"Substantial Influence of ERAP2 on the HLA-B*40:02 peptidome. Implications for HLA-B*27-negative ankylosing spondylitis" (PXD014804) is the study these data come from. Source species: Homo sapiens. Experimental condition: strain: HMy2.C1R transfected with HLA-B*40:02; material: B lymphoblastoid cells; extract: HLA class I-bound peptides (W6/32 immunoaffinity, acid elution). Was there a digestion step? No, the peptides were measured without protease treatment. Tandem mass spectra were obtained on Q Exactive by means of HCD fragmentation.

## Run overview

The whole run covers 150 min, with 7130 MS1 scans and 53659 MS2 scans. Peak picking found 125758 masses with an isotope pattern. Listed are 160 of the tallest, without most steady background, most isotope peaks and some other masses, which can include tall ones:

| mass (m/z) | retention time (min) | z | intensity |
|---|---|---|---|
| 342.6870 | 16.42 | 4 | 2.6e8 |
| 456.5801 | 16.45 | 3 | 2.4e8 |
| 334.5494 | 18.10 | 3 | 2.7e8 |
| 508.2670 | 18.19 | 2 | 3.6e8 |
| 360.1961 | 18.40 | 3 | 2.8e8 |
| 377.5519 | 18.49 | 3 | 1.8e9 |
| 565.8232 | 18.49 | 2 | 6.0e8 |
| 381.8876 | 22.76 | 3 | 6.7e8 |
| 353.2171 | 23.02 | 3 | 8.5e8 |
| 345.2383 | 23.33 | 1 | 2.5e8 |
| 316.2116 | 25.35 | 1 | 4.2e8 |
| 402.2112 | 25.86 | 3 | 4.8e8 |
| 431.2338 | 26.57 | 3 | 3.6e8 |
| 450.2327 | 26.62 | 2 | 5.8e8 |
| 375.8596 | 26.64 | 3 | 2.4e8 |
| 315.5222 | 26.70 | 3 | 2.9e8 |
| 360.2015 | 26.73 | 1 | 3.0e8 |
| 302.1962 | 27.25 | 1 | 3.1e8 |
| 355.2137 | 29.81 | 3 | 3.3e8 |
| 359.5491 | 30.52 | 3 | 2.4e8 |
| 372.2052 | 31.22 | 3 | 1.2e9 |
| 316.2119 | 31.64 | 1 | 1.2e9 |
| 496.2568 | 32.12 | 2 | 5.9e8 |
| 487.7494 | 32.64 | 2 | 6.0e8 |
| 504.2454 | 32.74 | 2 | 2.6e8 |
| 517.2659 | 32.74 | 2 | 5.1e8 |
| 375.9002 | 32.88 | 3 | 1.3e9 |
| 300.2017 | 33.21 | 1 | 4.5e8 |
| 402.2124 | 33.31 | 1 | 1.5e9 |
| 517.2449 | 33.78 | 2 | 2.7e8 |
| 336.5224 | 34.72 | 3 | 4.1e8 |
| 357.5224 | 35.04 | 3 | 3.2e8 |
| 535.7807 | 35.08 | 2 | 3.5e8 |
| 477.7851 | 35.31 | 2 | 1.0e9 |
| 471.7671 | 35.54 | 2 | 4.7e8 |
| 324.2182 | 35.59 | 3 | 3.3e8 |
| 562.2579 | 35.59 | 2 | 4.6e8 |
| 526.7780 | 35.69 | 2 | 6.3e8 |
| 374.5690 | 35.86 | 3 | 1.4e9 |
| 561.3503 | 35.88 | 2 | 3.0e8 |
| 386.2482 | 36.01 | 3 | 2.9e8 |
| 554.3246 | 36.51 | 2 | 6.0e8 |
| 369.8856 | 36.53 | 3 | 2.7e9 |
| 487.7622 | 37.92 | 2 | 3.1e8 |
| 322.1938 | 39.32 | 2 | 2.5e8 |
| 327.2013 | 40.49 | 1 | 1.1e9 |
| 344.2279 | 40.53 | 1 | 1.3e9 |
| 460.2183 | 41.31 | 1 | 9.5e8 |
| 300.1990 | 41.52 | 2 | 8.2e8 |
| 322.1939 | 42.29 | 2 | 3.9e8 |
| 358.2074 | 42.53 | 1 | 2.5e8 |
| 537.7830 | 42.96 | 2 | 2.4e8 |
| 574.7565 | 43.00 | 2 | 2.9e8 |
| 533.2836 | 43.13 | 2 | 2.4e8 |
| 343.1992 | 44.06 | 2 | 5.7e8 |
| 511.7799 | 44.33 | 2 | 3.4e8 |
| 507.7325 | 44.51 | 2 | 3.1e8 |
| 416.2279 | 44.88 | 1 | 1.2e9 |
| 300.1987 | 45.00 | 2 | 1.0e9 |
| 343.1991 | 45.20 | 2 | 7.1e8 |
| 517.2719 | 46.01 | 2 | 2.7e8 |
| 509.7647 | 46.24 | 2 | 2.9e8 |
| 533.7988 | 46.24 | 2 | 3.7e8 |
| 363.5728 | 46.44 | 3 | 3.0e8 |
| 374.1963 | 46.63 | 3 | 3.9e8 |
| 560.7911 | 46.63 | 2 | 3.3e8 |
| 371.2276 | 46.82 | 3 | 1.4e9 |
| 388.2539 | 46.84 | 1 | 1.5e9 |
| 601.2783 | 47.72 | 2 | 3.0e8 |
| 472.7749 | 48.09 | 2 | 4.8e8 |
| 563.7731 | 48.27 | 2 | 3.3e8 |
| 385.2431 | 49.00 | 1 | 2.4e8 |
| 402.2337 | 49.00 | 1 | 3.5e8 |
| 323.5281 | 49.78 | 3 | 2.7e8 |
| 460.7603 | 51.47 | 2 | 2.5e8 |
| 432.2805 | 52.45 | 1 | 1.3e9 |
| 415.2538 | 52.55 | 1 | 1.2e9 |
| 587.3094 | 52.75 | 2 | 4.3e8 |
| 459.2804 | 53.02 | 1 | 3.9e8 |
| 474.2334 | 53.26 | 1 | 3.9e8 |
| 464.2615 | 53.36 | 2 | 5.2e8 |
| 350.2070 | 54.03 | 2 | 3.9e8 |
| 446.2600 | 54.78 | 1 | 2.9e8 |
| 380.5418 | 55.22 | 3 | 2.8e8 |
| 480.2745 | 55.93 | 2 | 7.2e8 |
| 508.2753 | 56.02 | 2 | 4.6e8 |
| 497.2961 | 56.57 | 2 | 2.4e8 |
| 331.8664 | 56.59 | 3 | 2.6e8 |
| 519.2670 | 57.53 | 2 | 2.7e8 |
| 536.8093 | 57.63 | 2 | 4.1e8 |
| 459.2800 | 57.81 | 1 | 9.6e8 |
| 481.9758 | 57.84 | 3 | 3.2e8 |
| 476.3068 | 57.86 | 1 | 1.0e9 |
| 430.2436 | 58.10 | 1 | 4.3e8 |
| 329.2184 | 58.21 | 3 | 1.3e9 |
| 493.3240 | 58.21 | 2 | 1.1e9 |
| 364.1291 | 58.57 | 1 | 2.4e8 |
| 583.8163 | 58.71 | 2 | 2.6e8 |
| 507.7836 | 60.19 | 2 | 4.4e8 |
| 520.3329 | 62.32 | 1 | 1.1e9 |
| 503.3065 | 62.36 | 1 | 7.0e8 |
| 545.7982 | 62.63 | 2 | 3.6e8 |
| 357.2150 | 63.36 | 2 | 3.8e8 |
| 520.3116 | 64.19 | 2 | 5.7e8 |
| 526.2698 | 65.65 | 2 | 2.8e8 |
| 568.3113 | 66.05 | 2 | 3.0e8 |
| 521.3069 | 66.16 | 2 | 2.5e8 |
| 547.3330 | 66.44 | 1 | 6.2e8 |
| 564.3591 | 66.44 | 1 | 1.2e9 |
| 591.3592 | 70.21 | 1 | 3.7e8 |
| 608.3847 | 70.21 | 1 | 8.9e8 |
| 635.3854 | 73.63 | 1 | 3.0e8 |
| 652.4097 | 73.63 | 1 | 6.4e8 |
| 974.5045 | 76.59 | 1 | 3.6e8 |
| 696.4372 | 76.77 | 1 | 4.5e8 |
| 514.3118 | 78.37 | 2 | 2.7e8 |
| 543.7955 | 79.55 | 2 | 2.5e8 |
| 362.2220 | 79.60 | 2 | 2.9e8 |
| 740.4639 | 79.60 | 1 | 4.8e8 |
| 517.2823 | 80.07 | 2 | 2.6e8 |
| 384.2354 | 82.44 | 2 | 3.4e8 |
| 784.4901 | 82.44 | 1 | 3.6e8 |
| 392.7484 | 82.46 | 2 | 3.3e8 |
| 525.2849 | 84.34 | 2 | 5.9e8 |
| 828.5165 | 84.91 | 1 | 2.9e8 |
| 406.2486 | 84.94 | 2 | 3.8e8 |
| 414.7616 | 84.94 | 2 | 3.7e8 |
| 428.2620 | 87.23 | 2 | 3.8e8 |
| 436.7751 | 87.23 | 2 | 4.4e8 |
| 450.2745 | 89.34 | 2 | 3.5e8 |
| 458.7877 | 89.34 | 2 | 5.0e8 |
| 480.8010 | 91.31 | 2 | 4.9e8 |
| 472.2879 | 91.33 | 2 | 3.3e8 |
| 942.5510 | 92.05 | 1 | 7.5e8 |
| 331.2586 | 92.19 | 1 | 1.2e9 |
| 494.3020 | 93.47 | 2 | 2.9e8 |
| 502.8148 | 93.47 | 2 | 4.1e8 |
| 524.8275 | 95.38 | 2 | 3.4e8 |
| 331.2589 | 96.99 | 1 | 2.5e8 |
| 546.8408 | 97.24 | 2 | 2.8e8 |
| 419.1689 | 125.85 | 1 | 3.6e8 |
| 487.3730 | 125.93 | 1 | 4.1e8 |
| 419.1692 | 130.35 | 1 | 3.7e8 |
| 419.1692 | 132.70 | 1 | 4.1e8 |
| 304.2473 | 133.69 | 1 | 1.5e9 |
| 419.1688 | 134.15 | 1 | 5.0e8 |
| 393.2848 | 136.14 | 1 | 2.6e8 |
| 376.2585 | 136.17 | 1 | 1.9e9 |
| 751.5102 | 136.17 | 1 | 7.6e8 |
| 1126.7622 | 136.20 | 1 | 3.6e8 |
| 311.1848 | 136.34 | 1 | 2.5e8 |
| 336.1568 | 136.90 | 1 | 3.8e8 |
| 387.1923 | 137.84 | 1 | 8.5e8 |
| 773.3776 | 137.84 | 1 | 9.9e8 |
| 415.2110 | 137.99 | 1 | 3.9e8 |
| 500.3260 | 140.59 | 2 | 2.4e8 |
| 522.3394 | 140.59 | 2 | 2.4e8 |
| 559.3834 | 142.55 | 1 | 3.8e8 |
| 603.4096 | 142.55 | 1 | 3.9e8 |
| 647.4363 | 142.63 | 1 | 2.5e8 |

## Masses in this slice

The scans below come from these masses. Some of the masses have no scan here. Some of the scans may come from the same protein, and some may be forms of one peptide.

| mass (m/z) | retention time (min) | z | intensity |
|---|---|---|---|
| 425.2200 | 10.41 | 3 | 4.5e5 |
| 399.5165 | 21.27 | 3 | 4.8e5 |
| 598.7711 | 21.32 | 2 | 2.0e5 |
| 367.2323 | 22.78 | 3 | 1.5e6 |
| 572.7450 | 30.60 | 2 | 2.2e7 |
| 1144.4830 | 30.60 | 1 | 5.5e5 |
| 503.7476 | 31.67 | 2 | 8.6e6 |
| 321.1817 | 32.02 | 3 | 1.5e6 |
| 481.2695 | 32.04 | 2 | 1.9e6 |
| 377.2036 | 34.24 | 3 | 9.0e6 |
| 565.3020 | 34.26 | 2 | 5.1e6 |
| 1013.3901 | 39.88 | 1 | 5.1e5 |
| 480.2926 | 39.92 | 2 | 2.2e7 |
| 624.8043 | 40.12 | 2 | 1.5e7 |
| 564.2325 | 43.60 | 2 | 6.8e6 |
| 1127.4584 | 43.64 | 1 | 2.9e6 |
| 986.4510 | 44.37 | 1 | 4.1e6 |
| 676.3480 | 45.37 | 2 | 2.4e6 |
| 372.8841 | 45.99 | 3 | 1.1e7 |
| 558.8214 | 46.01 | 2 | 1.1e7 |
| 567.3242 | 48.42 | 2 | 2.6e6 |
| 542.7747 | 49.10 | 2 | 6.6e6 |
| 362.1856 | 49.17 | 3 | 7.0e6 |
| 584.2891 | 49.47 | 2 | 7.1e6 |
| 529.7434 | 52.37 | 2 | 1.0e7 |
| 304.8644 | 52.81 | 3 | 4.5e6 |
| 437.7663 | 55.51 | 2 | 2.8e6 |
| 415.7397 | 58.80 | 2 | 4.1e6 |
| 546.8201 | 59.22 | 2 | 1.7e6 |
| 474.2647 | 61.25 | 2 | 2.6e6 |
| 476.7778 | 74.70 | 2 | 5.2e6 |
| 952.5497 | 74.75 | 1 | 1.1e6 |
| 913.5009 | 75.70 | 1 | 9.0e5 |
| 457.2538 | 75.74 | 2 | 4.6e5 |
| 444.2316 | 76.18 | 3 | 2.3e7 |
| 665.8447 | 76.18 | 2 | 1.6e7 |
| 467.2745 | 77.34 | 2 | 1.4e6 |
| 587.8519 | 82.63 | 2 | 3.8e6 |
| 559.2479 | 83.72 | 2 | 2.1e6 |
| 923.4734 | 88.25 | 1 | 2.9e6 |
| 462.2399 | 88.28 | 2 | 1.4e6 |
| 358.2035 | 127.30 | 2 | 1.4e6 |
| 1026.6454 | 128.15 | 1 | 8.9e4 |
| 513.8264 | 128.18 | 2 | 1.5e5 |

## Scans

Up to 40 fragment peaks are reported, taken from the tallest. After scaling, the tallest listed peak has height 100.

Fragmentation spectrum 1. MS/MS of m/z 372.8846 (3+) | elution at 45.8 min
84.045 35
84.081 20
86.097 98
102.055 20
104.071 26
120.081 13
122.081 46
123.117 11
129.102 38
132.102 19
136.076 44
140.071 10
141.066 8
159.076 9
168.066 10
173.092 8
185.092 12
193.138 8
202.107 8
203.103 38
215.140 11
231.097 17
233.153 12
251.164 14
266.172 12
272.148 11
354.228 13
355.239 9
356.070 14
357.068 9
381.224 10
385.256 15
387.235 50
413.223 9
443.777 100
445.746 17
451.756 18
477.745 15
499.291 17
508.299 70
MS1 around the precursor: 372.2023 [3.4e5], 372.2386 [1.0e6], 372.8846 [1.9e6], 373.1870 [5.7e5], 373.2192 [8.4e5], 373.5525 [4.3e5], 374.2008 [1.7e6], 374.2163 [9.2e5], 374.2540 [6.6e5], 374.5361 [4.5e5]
Interpreted peaks: 84.045: imm E-H2O, 86.097: imm L/I, 102.055: imm E, 132.102: y1, 203.103: a2, 231.097: b2, 266.172: y4 2+, 387.235: y6 2+, 443.777: y7 2+, 499.291: y8-H2O 2+, 508.299: y8 2+
Interpretation: TEILERRSL
Match probability: 99%

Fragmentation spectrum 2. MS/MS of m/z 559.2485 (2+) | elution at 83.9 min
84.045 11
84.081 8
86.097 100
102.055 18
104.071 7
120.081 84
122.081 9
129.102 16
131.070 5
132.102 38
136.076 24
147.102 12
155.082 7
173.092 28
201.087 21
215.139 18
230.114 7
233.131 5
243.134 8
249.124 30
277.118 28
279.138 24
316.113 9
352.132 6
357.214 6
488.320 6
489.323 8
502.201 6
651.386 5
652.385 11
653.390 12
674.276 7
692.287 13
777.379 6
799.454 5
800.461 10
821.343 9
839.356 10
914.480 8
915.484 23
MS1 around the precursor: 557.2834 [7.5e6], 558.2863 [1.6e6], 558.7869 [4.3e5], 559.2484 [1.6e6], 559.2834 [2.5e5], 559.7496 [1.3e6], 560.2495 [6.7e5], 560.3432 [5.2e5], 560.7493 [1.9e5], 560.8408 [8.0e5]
Interpreted peaks: 84.045: imm E-H2O, 86.097: imm L/I, 102.055: imm E, 120.081: imm F, 132.102: y1, 215.139: y2-CH4SO, 230.114: internal-TQ, 249.124: a2, 277.118: b2, 279.138: y2, 352.132: internal-GFM(+15.99), 674.276: b6-H2O, 692.287: b6, 777.379: y7-CH4SO, 821.343: b7-H2O, 839.356: b7
Interpretation: FETQEGFM(+15.99)L
Match probability: 99%

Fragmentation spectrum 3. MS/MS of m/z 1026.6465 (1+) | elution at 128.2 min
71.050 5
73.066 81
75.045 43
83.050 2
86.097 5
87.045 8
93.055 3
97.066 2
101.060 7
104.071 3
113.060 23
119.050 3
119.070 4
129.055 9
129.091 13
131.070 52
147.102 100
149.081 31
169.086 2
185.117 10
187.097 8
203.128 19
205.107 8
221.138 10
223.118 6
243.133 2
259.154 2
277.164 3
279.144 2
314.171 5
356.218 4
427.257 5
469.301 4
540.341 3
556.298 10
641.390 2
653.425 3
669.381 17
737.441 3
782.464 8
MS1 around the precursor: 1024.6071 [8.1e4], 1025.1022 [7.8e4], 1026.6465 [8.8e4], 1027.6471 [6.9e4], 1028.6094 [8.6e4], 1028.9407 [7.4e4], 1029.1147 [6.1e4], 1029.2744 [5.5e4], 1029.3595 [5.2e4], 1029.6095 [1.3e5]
Interpreted peaks: 86.097: imm L/I, 314.171: b3, 427.257: b4, 556.298: b5, 641.390: a6, 669.381: b6, 782.464: b7
Interpretation: AEIIELLIL
Match probability: 85%

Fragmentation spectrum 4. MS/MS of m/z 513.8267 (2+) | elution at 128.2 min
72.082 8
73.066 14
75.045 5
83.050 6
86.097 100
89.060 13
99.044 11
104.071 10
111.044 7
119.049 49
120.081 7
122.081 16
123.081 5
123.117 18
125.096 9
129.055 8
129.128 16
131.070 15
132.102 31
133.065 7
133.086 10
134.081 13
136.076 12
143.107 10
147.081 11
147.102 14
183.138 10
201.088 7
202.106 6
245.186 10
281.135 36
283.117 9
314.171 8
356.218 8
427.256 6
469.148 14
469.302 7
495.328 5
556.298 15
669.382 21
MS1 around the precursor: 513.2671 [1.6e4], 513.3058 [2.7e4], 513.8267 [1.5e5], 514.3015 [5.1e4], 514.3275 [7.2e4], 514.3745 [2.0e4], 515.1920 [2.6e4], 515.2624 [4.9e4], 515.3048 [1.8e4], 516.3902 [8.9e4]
Same neutral mass as scan 3, at another charge and at about the same time. Shared peaks include scan 3's b3, b4, b5 and b6.
Interpreted peaks: 86.097: imm L/I, 132.102: y1, 201.088: b2, 245.186: y2, 314.171: b3, 356.218: internal-EII, 427.256: b4, 469.302: internal-IIEL, 556.298: b5, 669.382: b6
Interpretation: AEIIELLIL
Match probability: 99%

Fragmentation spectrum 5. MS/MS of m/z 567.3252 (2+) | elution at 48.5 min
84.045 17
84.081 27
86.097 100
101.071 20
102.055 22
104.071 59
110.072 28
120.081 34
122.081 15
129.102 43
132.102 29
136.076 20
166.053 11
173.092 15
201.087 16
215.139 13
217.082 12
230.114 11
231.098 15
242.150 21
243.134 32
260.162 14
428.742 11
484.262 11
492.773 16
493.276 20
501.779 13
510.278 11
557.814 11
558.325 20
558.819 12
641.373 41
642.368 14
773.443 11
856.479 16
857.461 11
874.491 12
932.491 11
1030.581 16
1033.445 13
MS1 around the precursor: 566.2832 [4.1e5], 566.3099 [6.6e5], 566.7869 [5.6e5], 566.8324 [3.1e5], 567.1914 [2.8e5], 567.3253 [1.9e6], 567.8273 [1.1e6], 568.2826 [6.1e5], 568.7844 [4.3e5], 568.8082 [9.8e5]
Interpreted peaks: -
Interpretation: unassigned

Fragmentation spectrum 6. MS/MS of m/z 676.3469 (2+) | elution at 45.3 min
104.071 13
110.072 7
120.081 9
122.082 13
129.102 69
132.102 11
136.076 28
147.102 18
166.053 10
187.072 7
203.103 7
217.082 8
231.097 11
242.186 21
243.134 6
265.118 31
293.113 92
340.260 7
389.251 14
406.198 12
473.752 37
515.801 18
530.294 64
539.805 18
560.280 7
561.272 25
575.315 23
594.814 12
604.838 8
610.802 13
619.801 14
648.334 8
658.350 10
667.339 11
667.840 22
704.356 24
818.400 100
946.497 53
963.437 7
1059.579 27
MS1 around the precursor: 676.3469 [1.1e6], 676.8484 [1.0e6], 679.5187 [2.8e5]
Interpreted peaks: 132.102: y1, 136.076: imm Y, 187.072: internal-AD, 242.186: internal-IK, 243.134: internal-EI, 265.118: a2, 293.113: b2, 389.251: y3, 406.198: b3, 473.752: y8 2+, 530.294: y9 2+, 560.280: b9 2+, 575.315: y5, 594.814: y10 2+, 610.802: b10 2+, 648.334: b5, 667.339: precursor-H2O 2+, 704.356: y6, 818.400: y7, 946.497: y8, 963.437: b8, 1059.579: y9
Interpretation: YEIKNEADRTL
Match probability: 99%

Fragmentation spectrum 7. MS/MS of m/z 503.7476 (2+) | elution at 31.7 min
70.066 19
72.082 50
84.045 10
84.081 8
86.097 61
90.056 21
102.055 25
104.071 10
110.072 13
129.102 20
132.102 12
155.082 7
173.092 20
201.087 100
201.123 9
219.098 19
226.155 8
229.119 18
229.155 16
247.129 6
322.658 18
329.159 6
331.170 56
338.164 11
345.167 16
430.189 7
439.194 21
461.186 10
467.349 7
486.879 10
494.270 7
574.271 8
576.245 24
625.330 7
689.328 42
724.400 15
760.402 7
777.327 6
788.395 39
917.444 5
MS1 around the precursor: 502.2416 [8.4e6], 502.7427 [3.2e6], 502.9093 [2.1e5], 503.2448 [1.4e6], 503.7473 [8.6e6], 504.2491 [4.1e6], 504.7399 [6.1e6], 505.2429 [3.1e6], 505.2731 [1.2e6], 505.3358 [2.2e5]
Interpreted peaks: 72.082: imm V, 84.045: imm E-H2O, 84.081: imm K-NH3, 86.097: imm L/I, 90.056: y1, 102.055: imm E, 201.087: y2-H2O, 201.123: internal-VE-CO, 219.098: y2, 229.119: internal-VE, 345.167: b6 2+, 576.245: b5, 625.330: b6-CH4SO, 689.328: b6, 724.400: b7-CH4SO, 760.402: a7, 788.395: b7, 917.444: b8
Interpretation: KEGM(+15.99)NIVEA
Match probability: 99%

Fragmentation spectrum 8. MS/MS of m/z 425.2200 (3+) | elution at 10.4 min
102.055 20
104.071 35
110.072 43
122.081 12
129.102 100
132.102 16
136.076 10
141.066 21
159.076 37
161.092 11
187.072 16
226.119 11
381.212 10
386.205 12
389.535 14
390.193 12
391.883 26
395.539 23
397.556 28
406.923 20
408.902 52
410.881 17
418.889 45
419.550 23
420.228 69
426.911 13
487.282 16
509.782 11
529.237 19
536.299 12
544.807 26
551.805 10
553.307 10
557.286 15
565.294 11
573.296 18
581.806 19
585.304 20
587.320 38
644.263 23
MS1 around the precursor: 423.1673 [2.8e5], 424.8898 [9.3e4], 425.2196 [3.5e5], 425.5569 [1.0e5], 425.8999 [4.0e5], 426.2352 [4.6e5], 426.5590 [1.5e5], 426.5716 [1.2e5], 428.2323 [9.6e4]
Interpreted peaks: 102.055: imm E, 161.092: y2, 386.205: y4-NH3, 419.550: precursor-NH3 3+, 529.237: b4, 557.286: b9 2+, 644.263: b5
Interpretation: RENEDKVNKAA
Match probability: 90%

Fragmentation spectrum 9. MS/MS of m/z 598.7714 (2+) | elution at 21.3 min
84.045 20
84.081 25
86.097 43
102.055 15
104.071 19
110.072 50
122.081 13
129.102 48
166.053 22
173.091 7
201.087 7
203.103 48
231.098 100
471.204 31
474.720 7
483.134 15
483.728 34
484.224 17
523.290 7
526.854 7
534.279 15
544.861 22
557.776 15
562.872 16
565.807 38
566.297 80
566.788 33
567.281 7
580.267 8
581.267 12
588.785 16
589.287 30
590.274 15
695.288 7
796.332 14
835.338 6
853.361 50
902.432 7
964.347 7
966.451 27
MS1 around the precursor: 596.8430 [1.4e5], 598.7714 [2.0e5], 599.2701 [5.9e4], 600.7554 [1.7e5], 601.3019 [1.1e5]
Interpreted peaks: 84.045: imm E-H2O, 86.097: imm L/I, 102.055: imm E, 110.072: imm H, 166.053: y1, 173.091: y2-CH4SO, 203.103: a2, 231.098: b2, 471.204: y4, 474.720: y9-H2O 2+, 483.728: y9 2+, 589.287: b6, 695.288: y6, 796.332: y7, 835.338: y8-H2O, 853.361: y8, 966.451: y9
Interpretation: TEIGTSHPHAM(+15.99)
Match probability: 99%

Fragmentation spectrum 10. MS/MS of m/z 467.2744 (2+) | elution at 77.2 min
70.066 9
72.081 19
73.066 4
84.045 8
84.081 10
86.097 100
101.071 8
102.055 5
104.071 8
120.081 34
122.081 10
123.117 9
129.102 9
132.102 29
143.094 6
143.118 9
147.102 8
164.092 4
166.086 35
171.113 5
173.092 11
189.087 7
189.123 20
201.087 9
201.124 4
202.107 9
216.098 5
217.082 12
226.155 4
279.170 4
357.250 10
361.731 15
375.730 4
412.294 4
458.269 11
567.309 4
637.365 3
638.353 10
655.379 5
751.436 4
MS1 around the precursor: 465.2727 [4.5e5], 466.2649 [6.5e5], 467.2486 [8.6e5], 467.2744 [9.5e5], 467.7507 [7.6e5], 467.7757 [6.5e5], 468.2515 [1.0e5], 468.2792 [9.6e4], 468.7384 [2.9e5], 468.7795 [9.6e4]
Interpreted peaks: 72.081: imm V, 84.045: imm Q-NH3, 84.081: imm K-NH3, 86.097: imm L/I, 101.071: a1, 120.081: imm F, 143.118: internal-VA-CO, 166.086: y1, 171.113: internal-VA, 216.098: a2, 279.170: y2, 375.730: b7-H2O 2+, 412.294: internal-IKVA, 458.269: precursor-H2O 2+, 567.309: b5-NH3, 637.365: b6-H2O, 638.353: b6-NH3, 655.379: b6, 751.436: b7-NH3
Interpretation: QDIKVAIF
Match probability: 90%

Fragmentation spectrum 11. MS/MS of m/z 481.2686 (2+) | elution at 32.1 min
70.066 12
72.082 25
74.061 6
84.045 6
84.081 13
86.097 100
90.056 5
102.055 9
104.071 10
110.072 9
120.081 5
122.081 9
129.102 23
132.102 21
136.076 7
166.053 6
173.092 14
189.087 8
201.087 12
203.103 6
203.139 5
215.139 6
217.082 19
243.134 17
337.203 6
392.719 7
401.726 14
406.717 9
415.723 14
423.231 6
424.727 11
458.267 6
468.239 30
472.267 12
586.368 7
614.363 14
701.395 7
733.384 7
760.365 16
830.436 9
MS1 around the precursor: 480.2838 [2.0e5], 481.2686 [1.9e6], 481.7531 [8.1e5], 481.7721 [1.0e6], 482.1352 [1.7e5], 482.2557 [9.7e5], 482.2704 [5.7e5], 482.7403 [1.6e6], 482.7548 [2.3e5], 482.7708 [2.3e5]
Interpreted peaks: 84.045: imm E-H2O, 84.081: imm K-NH3, 86.097: imm L/I, 102.055: imm E, 132.102: y1, 189.087: a2, 217.082: b2, 243.134: y2-H2O, 406.717: b7-H2O 2+, 415.723: b7 2+, 472.267: precursor-H2O 2+, 586.368: a5, 614.363: b5, 701.395: b6, 830.436: b7
Interpretation: SELKRSEL
Match probability: 95%

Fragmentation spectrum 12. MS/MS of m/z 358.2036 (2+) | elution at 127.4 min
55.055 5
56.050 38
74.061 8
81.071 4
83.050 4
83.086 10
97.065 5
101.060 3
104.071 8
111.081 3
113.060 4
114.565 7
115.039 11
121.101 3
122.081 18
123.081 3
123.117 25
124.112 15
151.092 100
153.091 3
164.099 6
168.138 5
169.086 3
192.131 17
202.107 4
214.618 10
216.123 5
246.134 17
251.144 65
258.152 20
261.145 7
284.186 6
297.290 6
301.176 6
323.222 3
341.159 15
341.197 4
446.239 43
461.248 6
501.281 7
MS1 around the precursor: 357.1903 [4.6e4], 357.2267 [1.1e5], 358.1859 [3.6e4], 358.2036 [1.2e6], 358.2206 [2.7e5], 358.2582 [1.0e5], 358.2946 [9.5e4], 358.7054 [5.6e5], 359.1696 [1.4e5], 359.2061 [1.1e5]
Interpreted peaks: -
Interpretation: unidentified

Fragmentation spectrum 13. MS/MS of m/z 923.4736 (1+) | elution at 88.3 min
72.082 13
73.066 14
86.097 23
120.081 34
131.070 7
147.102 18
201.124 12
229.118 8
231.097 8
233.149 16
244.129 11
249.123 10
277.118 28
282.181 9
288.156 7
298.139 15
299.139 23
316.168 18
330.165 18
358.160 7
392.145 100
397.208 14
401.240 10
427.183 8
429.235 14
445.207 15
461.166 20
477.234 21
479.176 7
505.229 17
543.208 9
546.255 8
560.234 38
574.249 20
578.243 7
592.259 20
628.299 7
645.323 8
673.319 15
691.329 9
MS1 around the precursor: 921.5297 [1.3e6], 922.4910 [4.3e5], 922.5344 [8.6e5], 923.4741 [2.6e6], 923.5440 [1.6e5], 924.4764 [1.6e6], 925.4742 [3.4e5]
Interpreted peaks: 72.082: imm V, 86.097: imm L/I, 120.081: imm F, 201.124: internal-LS, 229.118: internal-DL, 233.149: y2, 249.123: a2, 277.118: b2, 288.156: internal-SVT, 358.160: internal-EDL, 392.145: b3, 401.240: y4-H2O, 477.234: a4, 505.229: b4, 574.249: b5-H2O, 592.259: b5, 673.319: b6-H2O, 691.329: b6
Interpretation: FEDLSVTL
Match probability: 99%

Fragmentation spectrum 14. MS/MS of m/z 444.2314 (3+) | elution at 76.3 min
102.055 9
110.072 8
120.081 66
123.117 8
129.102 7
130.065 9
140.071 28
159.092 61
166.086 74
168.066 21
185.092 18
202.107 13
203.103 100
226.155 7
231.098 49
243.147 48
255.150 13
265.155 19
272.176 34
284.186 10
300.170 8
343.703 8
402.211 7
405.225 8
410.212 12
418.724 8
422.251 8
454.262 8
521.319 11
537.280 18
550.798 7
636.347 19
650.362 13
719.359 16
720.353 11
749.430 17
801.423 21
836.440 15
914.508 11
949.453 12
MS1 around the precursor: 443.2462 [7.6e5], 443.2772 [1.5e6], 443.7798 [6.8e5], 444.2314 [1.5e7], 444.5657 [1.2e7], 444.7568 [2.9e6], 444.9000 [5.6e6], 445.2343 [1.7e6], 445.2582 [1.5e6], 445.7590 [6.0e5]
Interpreted peaks: 102.055: imm E, 110.072: imm H, 120.081: imm F, 159.092: imm W, 166.086: y1, 203.103: a2, 231.098: b2, 265.155: y2, 272.176: internal-WL-CO, 300.170: internal-WL, 343.703: y6 2+, 422.251: internal-GKHV, 550.798: y9 2+, 801.423: y7, 914.508: y8, 949.453: b8-H2O
Interpretation: TEWLDGKHVVF
Match probability: 99%

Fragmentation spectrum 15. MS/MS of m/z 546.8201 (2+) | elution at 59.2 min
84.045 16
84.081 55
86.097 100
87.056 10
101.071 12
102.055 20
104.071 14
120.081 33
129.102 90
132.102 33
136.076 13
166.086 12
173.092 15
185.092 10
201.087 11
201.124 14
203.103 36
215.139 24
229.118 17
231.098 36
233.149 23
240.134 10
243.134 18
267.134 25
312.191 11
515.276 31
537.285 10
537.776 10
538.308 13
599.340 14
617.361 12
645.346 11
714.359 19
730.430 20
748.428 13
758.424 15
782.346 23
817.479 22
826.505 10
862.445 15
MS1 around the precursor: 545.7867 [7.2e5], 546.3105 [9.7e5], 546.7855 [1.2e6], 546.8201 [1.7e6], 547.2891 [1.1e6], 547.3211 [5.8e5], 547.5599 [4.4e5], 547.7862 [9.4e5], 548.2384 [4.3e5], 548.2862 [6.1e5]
Interpreted peaks: 84.045: imm E-H2O, 84.081: imm K-NH3, 86.097: imm L/I, 102.055: imm E, 120.081: imm F, 166.086: y1, 240.134: b2-H2O, 267.134: y2, 538.308: precursor-NH3 2+, 599.340: b5, 817.479: y7-H2O, 826.505: b7
Interpretation: KEEIVKVTF
Match probability: 90%

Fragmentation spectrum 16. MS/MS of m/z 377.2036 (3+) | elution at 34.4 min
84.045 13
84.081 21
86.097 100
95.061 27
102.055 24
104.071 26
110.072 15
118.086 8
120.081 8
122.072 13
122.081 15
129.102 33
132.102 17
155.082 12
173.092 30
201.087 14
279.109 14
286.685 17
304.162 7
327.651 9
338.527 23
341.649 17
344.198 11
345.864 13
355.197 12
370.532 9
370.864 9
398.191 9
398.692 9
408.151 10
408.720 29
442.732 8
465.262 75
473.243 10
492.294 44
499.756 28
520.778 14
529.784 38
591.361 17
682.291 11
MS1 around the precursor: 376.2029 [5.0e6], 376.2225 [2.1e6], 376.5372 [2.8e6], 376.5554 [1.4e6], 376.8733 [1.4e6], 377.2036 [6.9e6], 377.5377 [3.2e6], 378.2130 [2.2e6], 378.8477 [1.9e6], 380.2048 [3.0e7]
Interpreted peaks: 84.045: imm E-H2O, 86.097: imm L/I, 102.055: imm E, 132.102: y1, 173.092: a2, 201.087: b2, 286.685: y4 2+, 344.198: y5 2+, 408.720: y6 2+, 465.262: y7 2+, 499.756: b8 2+, 520.778: y8-H2O 2+, 529.784: y8 2+
Interpretation: AELEDRRQL
Match probability: 99%

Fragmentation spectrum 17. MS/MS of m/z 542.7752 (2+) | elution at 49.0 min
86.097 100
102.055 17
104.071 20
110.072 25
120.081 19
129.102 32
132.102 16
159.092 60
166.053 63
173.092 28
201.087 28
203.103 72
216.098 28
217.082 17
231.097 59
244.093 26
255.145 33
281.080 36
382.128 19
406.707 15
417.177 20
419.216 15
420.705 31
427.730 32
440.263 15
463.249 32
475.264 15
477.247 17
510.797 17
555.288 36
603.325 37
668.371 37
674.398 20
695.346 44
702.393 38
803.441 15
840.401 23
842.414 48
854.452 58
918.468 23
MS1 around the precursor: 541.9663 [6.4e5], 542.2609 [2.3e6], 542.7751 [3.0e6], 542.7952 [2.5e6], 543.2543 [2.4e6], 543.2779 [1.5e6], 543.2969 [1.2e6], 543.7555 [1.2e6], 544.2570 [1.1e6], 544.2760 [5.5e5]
Compared with scan 14, the neutral mass is about 246.14 Da lighter. Shared peaks include that scan's b2. Moved by the same mass, divided by the ion's charge: scan 14's y7 to 555.288 (y5 here), y8 to 668.371 (y6 here), y9 2+ to 427.730 (y7 2+ here).
Interpreted peaks: 86.097: imm L/I, 102.055: imm E, 110.072: imm H, 159.092: imm W, 203.103: a2, 231.097: b2, 255.145: y2, 417.177: b3, 419.216: y7-NH3 2+, 427.730: y7 2+, 440.263: y4, 555.288: y5, 668.371: y6, 854.452: y7
Interpretation: TEWLDGKHV
Match probability: 99%
Probably co-isolated: REFAVVTDM(+15.99) (2+, m/z 542.26): 166.053: y1, 281.080: y2, 382.128: y3, 603.325: b5, 702.393: b6, 803.441: b7, 918.468: b8

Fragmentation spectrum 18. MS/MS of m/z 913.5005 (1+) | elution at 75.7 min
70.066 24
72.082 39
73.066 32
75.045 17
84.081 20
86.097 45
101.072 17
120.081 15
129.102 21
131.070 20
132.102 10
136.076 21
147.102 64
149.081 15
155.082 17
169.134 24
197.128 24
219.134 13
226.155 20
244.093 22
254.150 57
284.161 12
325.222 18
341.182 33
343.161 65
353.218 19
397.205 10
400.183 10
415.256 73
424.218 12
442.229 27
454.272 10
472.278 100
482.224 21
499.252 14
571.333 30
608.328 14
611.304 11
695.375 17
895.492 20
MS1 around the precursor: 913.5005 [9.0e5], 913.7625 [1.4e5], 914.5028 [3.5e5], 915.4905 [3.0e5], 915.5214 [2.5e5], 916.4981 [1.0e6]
Interpreted peaks: 70.066: imm P, 72.082: imm V, 86.097: imm L/I, 101.072: a1, 132.102: y1, 155.082: internal-GP, 169.134: internal-PV-CO, 197.128: internal-PV, 219.134: y2, 244.093: b2, 254.150: internal-VGP, 284.161: internal-PVS, 341.182: internal-GPVS, 343.161: b3, 353.218: internal-VVGP, 415.256: y4, 424.218: b4-H2O, 442.229: b4, 472.278: y5, 482.224: b5-NH3, 499.252: b5, 695.375: b7, 895.492: precursor-H2O
Interpretation: QDVVGPVSL
Match probability: 98%

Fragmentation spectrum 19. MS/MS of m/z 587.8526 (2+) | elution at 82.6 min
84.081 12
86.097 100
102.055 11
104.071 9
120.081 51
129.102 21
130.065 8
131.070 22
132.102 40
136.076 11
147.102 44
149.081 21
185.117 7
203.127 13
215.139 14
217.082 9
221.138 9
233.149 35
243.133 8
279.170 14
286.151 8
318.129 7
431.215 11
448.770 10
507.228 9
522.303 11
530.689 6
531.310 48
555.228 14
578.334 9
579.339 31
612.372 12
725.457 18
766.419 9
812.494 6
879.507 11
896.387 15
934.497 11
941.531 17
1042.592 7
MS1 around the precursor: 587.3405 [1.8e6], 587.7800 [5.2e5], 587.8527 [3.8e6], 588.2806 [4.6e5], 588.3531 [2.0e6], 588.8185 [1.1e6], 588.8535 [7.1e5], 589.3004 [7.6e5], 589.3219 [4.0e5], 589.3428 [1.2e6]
Interpreted peaks: 86.097: imm L/I, 102.055: imm E, 120.081: imm F, 132.102: y1, 279.170: y2, 286.151: b2, 448.770: b7 2+, 522.303: b8 2+, 579.339: precursor-NH3 2+, 766.419: b6-NH3, 879.507: b7-NH3
Interpretation: REERVILFL
Match probability: 60%

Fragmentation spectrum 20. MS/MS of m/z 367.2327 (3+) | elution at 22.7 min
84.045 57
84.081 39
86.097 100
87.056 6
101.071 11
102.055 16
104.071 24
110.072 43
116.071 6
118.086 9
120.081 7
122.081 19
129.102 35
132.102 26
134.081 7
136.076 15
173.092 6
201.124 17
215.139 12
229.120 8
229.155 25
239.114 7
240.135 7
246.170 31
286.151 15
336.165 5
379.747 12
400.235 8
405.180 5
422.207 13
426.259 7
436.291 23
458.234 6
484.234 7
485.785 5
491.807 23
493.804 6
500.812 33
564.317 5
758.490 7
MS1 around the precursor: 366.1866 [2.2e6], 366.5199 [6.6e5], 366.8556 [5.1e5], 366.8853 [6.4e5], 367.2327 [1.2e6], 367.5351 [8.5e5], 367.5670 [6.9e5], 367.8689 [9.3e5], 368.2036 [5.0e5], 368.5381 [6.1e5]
Interpreted peaks: 84.045: imm E-H2O, 84.081: imm K-NH3, 86.097: imm L/I, 87.056: imm N, 102.055: imm E, 132.102: y1, 201.124: a2, 229.120: b2, 379.747: y7 2+, 436.291: y8 2+, 491.807: y9-H2O 2+, 500.812: y9 2+, 758.490: y7
Interpretation: VEINKKGKAL
Match probability: 90%

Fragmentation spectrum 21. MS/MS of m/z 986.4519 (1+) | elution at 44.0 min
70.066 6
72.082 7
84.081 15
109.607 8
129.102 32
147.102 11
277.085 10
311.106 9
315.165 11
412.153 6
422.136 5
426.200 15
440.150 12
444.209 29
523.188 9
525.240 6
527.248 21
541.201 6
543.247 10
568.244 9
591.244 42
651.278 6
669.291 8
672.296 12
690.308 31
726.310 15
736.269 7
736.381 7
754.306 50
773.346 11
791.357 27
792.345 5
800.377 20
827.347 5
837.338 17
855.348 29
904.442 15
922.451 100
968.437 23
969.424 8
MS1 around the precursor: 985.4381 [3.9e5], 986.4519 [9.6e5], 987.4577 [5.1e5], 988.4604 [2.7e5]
Interpreted peaks: 84.081: imm K-NH3, 277.085: internal-EM(+15.99), 311.106: internal-M(+15.99)Y, 315.165: b3, 412.153: internal-M(+15.99)YT, 422.136: internal-EM(+15.99)Y-H2O, 426.200: b4-H2O, 440.150: internal-EM(+15.99)Y, 444.209: b4, 525.240: y4-H2O, 527.248: b5-CH4SO, 543.247: y4, 568.244: internal-KEM(+15.99)Y, 591.244: b5, 672.296: y5, 690.308: b6-CH4SO, 726.310: a6, 754.306: b6, 791.357: b7-CH4SO, 800.377: y6, 837.338: b7-H2O, 855.348: b7, 922.451: precursor-CH4SO, 968.437: precursor-H2O, 969.424: precursor-NH3
Interpretation: GEKEM(+15.99)YTL
Match probability: 99%

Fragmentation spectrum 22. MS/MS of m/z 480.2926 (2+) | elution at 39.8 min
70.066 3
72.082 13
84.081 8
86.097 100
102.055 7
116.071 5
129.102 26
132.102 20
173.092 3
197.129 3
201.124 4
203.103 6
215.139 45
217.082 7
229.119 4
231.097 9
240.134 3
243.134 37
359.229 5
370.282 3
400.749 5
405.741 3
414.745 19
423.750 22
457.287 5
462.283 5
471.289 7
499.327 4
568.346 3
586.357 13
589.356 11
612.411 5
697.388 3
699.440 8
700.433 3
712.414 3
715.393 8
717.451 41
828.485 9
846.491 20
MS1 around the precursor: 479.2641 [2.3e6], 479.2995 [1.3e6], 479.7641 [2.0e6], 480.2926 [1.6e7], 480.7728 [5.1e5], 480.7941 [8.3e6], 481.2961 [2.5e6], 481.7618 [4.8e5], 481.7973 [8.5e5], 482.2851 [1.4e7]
Interpreted peaks: 84.081: imm K-NH3, 86.097: imm L/I, 102.055: imm E, 132.102: y1, 201.124: internal-LS, 215.139: a2, 217.082: internal-SE, 243.134: b2, 359.229: y6 2+, 370.282: internal-KKL, 405.741: b7-H2O 2+, 414.745: b7 2+, 423.750: y7 2+, 471.289: precursor-H2O 2+, 499.327: b4, 589.356: y5, 612.411: b5, 699.440: b6, 717.451: y6, 828.485: b7, 846.491: y7
Interpretation: LEKKLSEL
Match probability: 60%
Alternative assignments: IEKLKSEL (prob. 20%); LEKKLSEI (prob. 10%); LEKKVTEL (prob. 5%)

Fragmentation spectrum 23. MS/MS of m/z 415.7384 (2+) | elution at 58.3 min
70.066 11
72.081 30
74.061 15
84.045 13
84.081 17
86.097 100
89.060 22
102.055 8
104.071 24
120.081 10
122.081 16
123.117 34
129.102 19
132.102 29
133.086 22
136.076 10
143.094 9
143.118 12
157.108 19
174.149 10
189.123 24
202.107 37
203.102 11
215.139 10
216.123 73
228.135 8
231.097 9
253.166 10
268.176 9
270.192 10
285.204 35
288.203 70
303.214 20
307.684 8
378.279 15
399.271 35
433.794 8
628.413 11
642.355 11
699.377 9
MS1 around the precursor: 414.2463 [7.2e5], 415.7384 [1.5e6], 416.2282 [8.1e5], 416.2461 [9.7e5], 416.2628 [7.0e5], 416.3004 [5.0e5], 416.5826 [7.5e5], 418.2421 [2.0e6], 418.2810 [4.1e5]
Interpreted peaks: 72.081: imm V, 86.097: imm L/I, 132.102: y1, 189.123: y2, 228.135: internal-AVG, 628.413: y6, 642.355: b6, 699.377: b7
Interpretation: SDLRAVGL
Match probability: 85%

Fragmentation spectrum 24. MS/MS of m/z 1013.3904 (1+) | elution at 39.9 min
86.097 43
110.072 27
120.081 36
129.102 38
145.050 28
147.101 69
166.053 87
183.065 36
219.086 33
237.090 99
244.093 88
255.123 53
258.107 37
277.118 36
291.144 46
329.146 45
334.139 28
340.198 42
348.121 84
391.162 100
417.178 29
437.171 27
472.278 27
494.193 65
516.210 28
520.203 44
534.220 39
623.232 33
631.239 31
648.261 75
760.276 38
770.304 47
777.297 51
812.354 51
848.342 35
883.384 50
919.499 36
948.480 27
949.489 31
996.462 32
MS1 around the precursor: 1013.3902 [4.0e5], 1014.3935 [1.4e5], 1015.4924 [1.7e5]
Interpreted peaks: 120.081: imm F, 237.090: y2, 244.093: b2, 391.162: b3, 494.193: y4, 520.203: b4, 534.220: internal-FEEQ, 623.232: y5, 631.239: b5-H2O, 760.276: b6-NH3, 770.304: y6
Interpretation: QDFEEQM(+15.99)A
Match probability: 70%
Alternative assignments: DQFEEQM(+15.99)A (prob. 15%); GADFEAM(+15.99)EQ (prob. 5%)

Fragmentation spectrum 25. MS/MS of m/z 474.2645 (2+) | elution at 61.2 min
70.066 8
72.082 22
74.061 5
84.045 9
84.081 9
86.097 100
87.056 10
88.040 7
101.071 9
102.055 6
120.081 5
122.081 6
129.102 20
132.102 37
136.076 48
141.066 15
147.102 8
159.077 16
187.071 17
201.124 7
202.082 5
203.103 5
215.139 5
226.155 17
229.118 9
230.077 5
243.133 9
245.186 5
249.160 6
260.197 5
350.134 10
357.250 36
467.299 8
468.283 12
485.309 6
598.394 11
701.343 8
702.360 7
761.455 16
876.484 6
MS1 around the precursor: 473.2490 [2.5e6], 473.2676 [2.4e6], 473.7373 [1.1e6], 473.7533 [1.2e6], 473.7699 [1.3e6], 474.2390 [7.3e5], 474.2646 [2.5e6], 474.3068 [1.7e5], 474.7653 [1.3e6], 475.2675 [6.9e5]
Interpreted peaks: 70.066: imm P, 84.045: imm Q-NH3, 84.081: imm K-NH3, 86.097: imm L/I, 88.040: imm D, 101.071: imm Q, 132.102: y1, 136.076: imm Y, 159.077: a2, 187.071: b2, 226.155: internal-PK, 260.197: y2, 350.134: b3, 357.250: y3, 467.299: y4-H2O, 468.283: y4-NH3, 485.309: y4, 598.394: y5, 761.455: y6, 876.484: y7
Interpretation: ADYLQPKL
Match probability: 99%

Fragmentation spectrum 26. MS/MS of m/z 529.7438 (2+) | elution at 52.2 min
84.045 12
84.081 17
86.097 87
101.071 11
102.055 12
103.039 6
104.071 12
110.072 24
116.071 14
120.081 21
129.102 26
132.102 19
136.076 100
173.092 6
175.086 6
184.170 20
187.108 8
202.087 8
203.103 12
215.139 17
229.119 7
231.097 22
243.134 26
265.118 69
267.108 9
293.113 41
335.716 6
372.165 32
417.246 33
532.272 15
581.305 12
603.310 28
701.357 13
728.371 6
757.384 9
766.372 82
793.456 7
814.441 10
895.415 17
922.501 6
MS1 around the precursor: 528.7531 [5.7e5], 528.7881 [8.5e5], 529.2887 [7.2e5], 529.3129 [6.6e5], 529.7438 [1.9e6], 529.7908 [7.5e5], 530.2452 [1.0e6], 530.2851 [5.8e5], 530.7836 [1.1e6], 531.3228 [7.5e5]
Interpreted peaks: 84.045: imm E-H2O, 86.097: imm L/I, 102.055: imm E, 132.102: y1, 136.076: imm Y, 265.118: a2, 293.113: b2, 417.246: y3, 532.272: y4, 603.310: y5, 766.372: y6, 895.415: y7
Interpretation: YEYADERL
Match probability: 99%

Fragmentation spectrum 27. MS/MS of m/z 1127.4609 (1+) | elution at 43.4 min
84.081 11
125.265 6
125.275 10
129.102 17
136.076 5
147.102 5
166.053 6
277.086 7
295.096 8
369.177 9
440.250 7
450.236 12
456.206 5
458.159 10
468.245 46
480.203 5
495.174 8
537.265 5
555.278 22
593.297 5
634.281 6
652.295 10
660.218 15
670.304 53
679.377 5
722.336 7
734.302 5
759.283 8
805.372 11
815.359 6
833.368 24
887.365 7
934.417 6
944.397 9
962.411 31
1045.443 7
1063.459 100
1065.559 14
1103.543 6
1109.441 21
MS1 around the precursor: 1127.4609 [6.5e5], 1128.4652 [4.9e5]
Interpreted peaks: 84.081: imm K-NH3, 136.076: imm Y, 166.053: y1, 277.086: y2-H2O, 295.096: y2, 369.177: b3, 440.250: a4, 450.236: b4-H2O, 458.159: y3, 468.245: b4, 495.174: internal-SDYE, 537.265: b5-H2O, 555.278: b5, 652.295: b6-H2O, 660.218: y5, 670.304: b6, 759.283: y6, 805.372: a7, 815.359: b7-H2O, 833.368: b7, 934.417: a8, 944.397: b8-H2O, 962.411: b8, 1063.459: precursor-CH4SO, 1109.441: precursor-H2O
Interpretation: (-17.03)-QEKVSDYEM(+15.99)
Match probability: 99%

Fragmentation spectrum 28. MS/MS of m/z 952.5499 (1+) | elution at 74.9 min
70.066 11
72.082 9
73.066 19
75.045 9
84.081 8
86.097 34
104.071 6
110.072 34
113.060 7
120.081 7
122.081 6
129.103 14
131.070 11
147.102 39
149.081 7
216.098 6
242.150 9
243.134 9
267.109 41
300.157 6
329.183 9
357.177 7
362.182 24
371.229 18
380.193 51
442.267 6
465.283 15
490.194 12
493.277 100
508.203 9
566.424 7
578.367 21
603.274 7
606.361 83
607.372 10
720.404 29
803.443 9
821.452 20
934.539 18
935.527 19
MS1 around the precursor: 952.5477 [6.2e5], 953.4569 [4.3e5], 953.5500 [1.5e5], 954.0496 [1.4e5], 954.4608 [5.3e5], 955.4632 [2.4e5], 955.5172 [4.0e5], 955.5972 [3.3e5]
Interpreted peaks: 86.097: imm L/I, 110.072: imm H, 216.098: internal-NT, 243.134: internal-EL, 267.109: b2, 329.183: y3-H2O, 380.193: b3, 442.267: y4-H2O, 465.283: a4, 493.277: b4, 578.367: a5, 606.361: b5, 720.404: b6, 803.443: b7-H2O, 821.452: b7, 934.539: precursor-H2O, 935.527: precursor-NH3
Interpretation: HELLINTL
Match probability: 99%

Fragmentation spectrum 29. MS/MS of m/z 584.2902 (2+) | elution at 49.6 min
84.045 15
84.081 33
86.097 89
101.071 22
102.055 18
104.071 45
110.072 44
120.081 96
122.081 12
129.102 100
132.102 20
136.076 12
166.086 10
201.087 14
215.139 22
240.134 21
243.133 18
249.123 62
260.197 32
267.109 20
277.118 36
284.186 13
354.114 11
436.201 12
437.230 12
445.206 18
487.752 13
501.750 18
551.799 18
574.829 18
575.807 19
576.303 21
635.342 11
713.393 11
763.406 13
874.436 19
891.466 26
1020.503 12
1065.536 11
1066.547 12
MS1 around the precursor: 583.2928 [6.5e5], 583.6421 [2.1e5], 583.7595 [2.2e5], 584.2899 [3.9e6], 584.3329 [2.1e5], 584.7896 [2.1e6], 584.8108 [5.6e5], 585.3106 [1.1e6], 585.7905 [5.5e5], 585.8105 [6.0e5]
Interpreted peaks: 84.045: imm E-H2O, 84.081: imm K-NH3, 86.097: imm L/I, 101.071: imm Q, 102.055: imm E, 120.081: imm F, 132.102: y1, 249.123: a2, 260.197: y2, 277.118: b2, 437.230: y7-H2O 2+, 501.750: y8-H2O 2+, 635.342: y5, 763.406: y6, 874.436: y7-NH3, 891.466: y7, 1020.503: y8
Interpretation: FEQQM(+15.99)VEKL
Match probability: 99%

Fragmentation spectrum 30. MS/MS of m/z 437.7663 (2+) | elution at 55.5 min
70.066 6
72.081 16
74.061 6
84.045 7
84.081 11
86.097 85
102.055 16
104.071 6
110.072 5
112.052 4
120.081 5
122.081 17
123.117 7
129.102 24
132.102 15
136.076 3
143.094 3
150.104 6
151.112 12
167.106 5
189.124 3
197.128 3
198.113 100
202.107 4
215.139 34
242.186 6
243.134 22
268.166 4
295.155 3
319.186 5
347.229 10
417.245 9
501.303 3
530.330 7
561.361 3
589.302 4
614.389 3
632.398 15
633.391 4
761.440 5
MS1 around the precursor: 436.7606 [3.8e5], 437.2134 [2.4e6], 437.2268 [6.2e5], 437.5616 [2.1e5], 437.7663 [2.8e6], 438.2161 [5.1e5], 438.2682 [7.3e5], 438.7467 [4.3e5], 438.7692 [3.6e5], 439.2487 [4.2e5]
Interpreted peaks: 74.061: imm T, 84.045: imm E-H2O, 84.081: imm K-NH3, 86.097: imm L/I, 102.055: imm E, 132.102: y1, 215.139: a2, 243.134: b2, 347.229: y3, 561.361: y5, 614.389: y6-H2O, 632.398: y6, 761.440: y7
Interpretation: LEATIKSL
Match probability: 95%

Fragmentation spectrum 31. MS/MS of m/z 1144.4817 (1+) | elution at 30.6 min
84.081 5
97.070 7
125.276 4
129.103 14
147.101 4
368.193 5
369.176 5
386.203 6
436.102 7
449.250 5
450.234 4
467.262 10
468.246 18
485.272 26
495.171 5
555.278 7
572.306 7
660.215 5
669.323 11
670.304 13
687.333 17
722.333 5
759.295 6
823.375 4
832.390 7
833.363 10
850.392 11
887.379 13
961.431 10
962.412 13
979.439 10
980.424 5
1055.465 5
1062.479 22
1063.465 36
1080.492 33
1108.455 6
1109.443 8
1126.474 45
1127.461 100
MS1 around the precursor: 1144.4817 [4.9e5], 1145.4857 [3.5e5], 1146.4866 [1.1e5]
Against scan 27, this peptide measures about 17.02 Da heavier. Recurring here: scan 27's y5 and y6. Moved by the same mass: scan 27's b3 to 386.203, b4 to 485.272, b5 to 572.306, b6 to 687.333, b7 to 850.392.
Interpreted peaks: 84.081: imm K-NH3, 386.203: b3, 467.262: b4-H2O, 468.246: b4-NH3, 485.272: b4, 495.171: internal-SDYE, 555.278: b5-NH3, 572.306: b5, 660.215: y5, 669.323: b6-H2O, 670.304: b6-NH3, 687.333: b6, 759.295: y6, 832.390: b7-H2O, 833.363: b7-NH3, 850.392: b7, 887.379: y7, 961.431: b8-H2O, 962.412: b8-NH3, 979.439: b8, 1080.492: precursor-CH4SO, 1126.474: precursor-H2O, 1127.461: precursor-NH3
Interpretation: QEKVSDYEM(+15.99)
Match probability: 99%

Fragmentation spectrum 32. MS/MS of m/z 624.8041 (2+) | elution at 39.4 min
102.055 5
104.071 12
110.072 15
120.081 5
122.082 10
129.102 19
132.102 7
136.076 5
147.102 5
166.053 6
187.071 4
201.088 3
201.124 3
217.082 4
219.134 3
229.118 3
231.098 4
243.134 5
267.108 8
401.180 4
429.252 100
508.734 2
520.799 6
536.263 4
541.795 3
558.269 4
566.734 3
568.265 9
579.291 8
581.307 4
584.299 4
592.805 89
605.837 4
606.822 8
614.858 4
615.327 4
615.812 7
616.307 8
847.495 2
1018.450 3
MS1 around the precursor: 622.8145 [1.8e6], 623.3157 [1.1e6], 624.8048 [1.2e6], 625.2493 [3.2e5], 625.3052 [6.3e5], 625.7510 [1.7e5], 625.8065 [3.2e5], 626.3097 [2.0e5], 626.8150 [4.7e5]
Interpreted peaks: -
Interpretation: not identified

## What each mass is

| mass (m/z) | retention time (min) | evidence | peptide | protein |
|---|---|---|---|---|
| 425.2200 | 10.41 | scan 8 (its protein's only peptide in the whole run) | RENEDKVNKAA | SCYL3 (rests on one peptide) |
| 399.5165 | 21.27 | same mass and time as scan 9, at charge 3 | TEIGTSHPHAM(+15.99) | TRIO |
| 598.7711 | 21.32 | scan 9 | TEIGTSHPHAM(+15.99) | TRIO |
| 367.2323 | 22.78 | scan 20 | VEINKKGKAL | TRIM24 |
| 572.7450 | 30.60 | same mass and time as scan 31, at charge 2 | QEKVSDYEM(+15.99) | PCNA |
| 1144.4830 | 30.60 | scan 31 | QEKVSDYEM(+15.99) | PCNA |
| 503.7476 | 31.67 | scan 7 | KEGM(+15.99)NIVEA | PPIA |
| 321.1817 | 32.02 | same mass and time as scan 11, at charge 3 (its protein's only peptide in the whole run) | SELKRSEL | ADGRG2 (rests on one peptide) |
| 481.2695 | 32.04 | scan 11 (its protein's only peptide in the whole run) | SELKRSEL | ADGRG2 (rests on one peptide) |
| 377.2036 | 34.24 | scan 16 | AELEDRRQL | RPRD1B |
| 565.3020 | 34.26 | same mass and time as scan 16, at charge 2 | AELEDRRQL | RPRD1B |
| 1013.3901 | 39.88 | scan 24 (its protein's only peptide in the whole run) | QDFEEQM(+15.99)A (uncertain) | MNS1, if the peptide is right (rests on one peptide) |
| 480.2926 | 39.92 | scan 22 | LEKKLSEL (uncertain) | RPRD1B (or a close relative), if the peptide is right |
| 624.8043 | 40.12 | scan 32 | unknown | - |
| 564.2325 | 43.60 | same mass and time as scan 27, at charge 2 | (-17.03)-QEKVSDYEM(+15.99) | PCNA |
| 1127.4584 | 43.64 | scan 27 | (-17.03)-QEKVSDYEM(+15.99) | PCNA |
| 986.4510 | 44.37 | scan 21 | GEKEM(+15.99)YTL | ARPC3 |
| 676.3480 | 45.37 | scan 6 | YEIKNEADRTL | ARPC3 |
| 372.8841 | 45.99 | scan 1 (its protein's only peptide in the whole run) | TEILERRSL | ING3 (rests on one peptide) |
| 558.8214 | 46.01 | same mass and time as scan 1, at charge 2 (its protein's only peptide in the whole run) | TEILERRSL | ING3 (rests on one peptide) |
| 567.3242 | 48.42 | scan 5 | unknown | - |
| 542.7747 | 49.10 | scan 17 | TEWLDGKHV | PPIA (or a close relative) |
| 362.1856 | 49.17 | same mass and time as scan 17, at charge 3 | TEWLDGKHV | PPIA (or a close relative) |
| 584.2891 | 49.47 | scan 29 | FEQQM(+15.99)VEKL | AKAP13 |
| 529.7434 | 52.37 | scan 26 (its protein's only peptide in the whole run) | YEYADERL | MRPS14 (rests on one peptide) |
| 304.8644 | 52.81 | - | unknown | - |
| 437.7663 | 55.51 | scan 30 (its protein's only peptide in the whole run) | LEATIKSL | SASS6 (rests on one peptide) |
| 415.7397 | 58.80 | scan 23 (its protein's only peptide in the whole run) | SDLRAVGL | HECW2 (rests on one peptide) |
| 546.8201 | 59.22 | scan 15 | KEEIVKVTF | AACS |
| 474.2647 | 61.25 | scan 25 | ADYLQPKL | ATR |
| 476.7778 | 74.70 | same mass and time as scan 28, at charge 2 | HELLINTL | ANKRD28 (or a close relative) |
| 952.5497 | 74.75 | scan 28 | HELLINTL | ANKRD28 (or a close relative) |
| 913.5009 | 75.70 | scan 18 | QDVVGPVSL | AKAP13 |
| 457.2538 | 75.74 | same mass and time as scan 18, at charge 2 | QDVVGPVSL | AKAP13 |
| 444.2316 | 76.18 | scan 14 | TEWLDGKHVVF | PPIA |
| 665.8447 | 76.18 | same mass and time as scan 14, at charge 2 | TEWLDGKHVVF | PPIA |
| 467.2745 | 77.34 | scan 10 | QDIKVAIF | TRIM24 |
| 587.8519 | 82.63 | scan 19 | REERVILFL (uncertain) | AACS, if the peptide is right |
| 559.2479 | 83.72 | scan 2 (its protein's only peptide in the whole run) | FETQEGFM(+15.99)L | PIM2 (rests on one peptide) |
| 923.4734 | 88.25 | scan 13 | FEDLSVTL | ATP6AP2 |
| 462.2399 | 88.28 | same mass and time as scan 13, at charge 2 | FEDLSVTL | ATP6AP2 |
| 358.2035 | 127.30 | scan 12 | unknown | - |
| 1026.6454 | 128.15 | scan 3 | AEIIELLIL | ANKRD28 (or a close relative) |
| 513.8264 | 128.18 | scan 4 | AEIIELLIL | ANKRD28 (or a close relative) |

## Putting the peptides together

- Scans 3, 4 and 28: 2 peptides of Serine/threonine-protein phosphatase 6 regulatory ankyrin repeat subunit A (ANKRD28, O15084). These scans cover residues 54-62 and 351-358 of its 1053 residues. Each could also come from a close relative.
- Scans 6 and 21: 2 peptides of Actin-related protein 2/3 complex subunit 3 (ARPC3, O15145). These scans cover residues 58-68 and 91-98 of its 178 residues.
- Scans 7, 14 and 17: 3 peptides of Peptidyl-prolyl cis-trans isomerase A (PPIA, P62937). These scans cover residues 119-129 and 133-141 of its 165 residues. 1 of the peptides could also come from a close relative.
- Scans 10 and 20: 2 peptides of Transcription intermediary factor 1-alpha (TRIM24, O15164). These scans cover residues 307-314 and 318-327 of its 1050 residues.
- Scans 18 and 29: 2 peptides of A-kinase anchor protein 13 (AKAP13, Q12802). These scans cover residues 2030-2038 and 2453-2461 of its 2813 residues.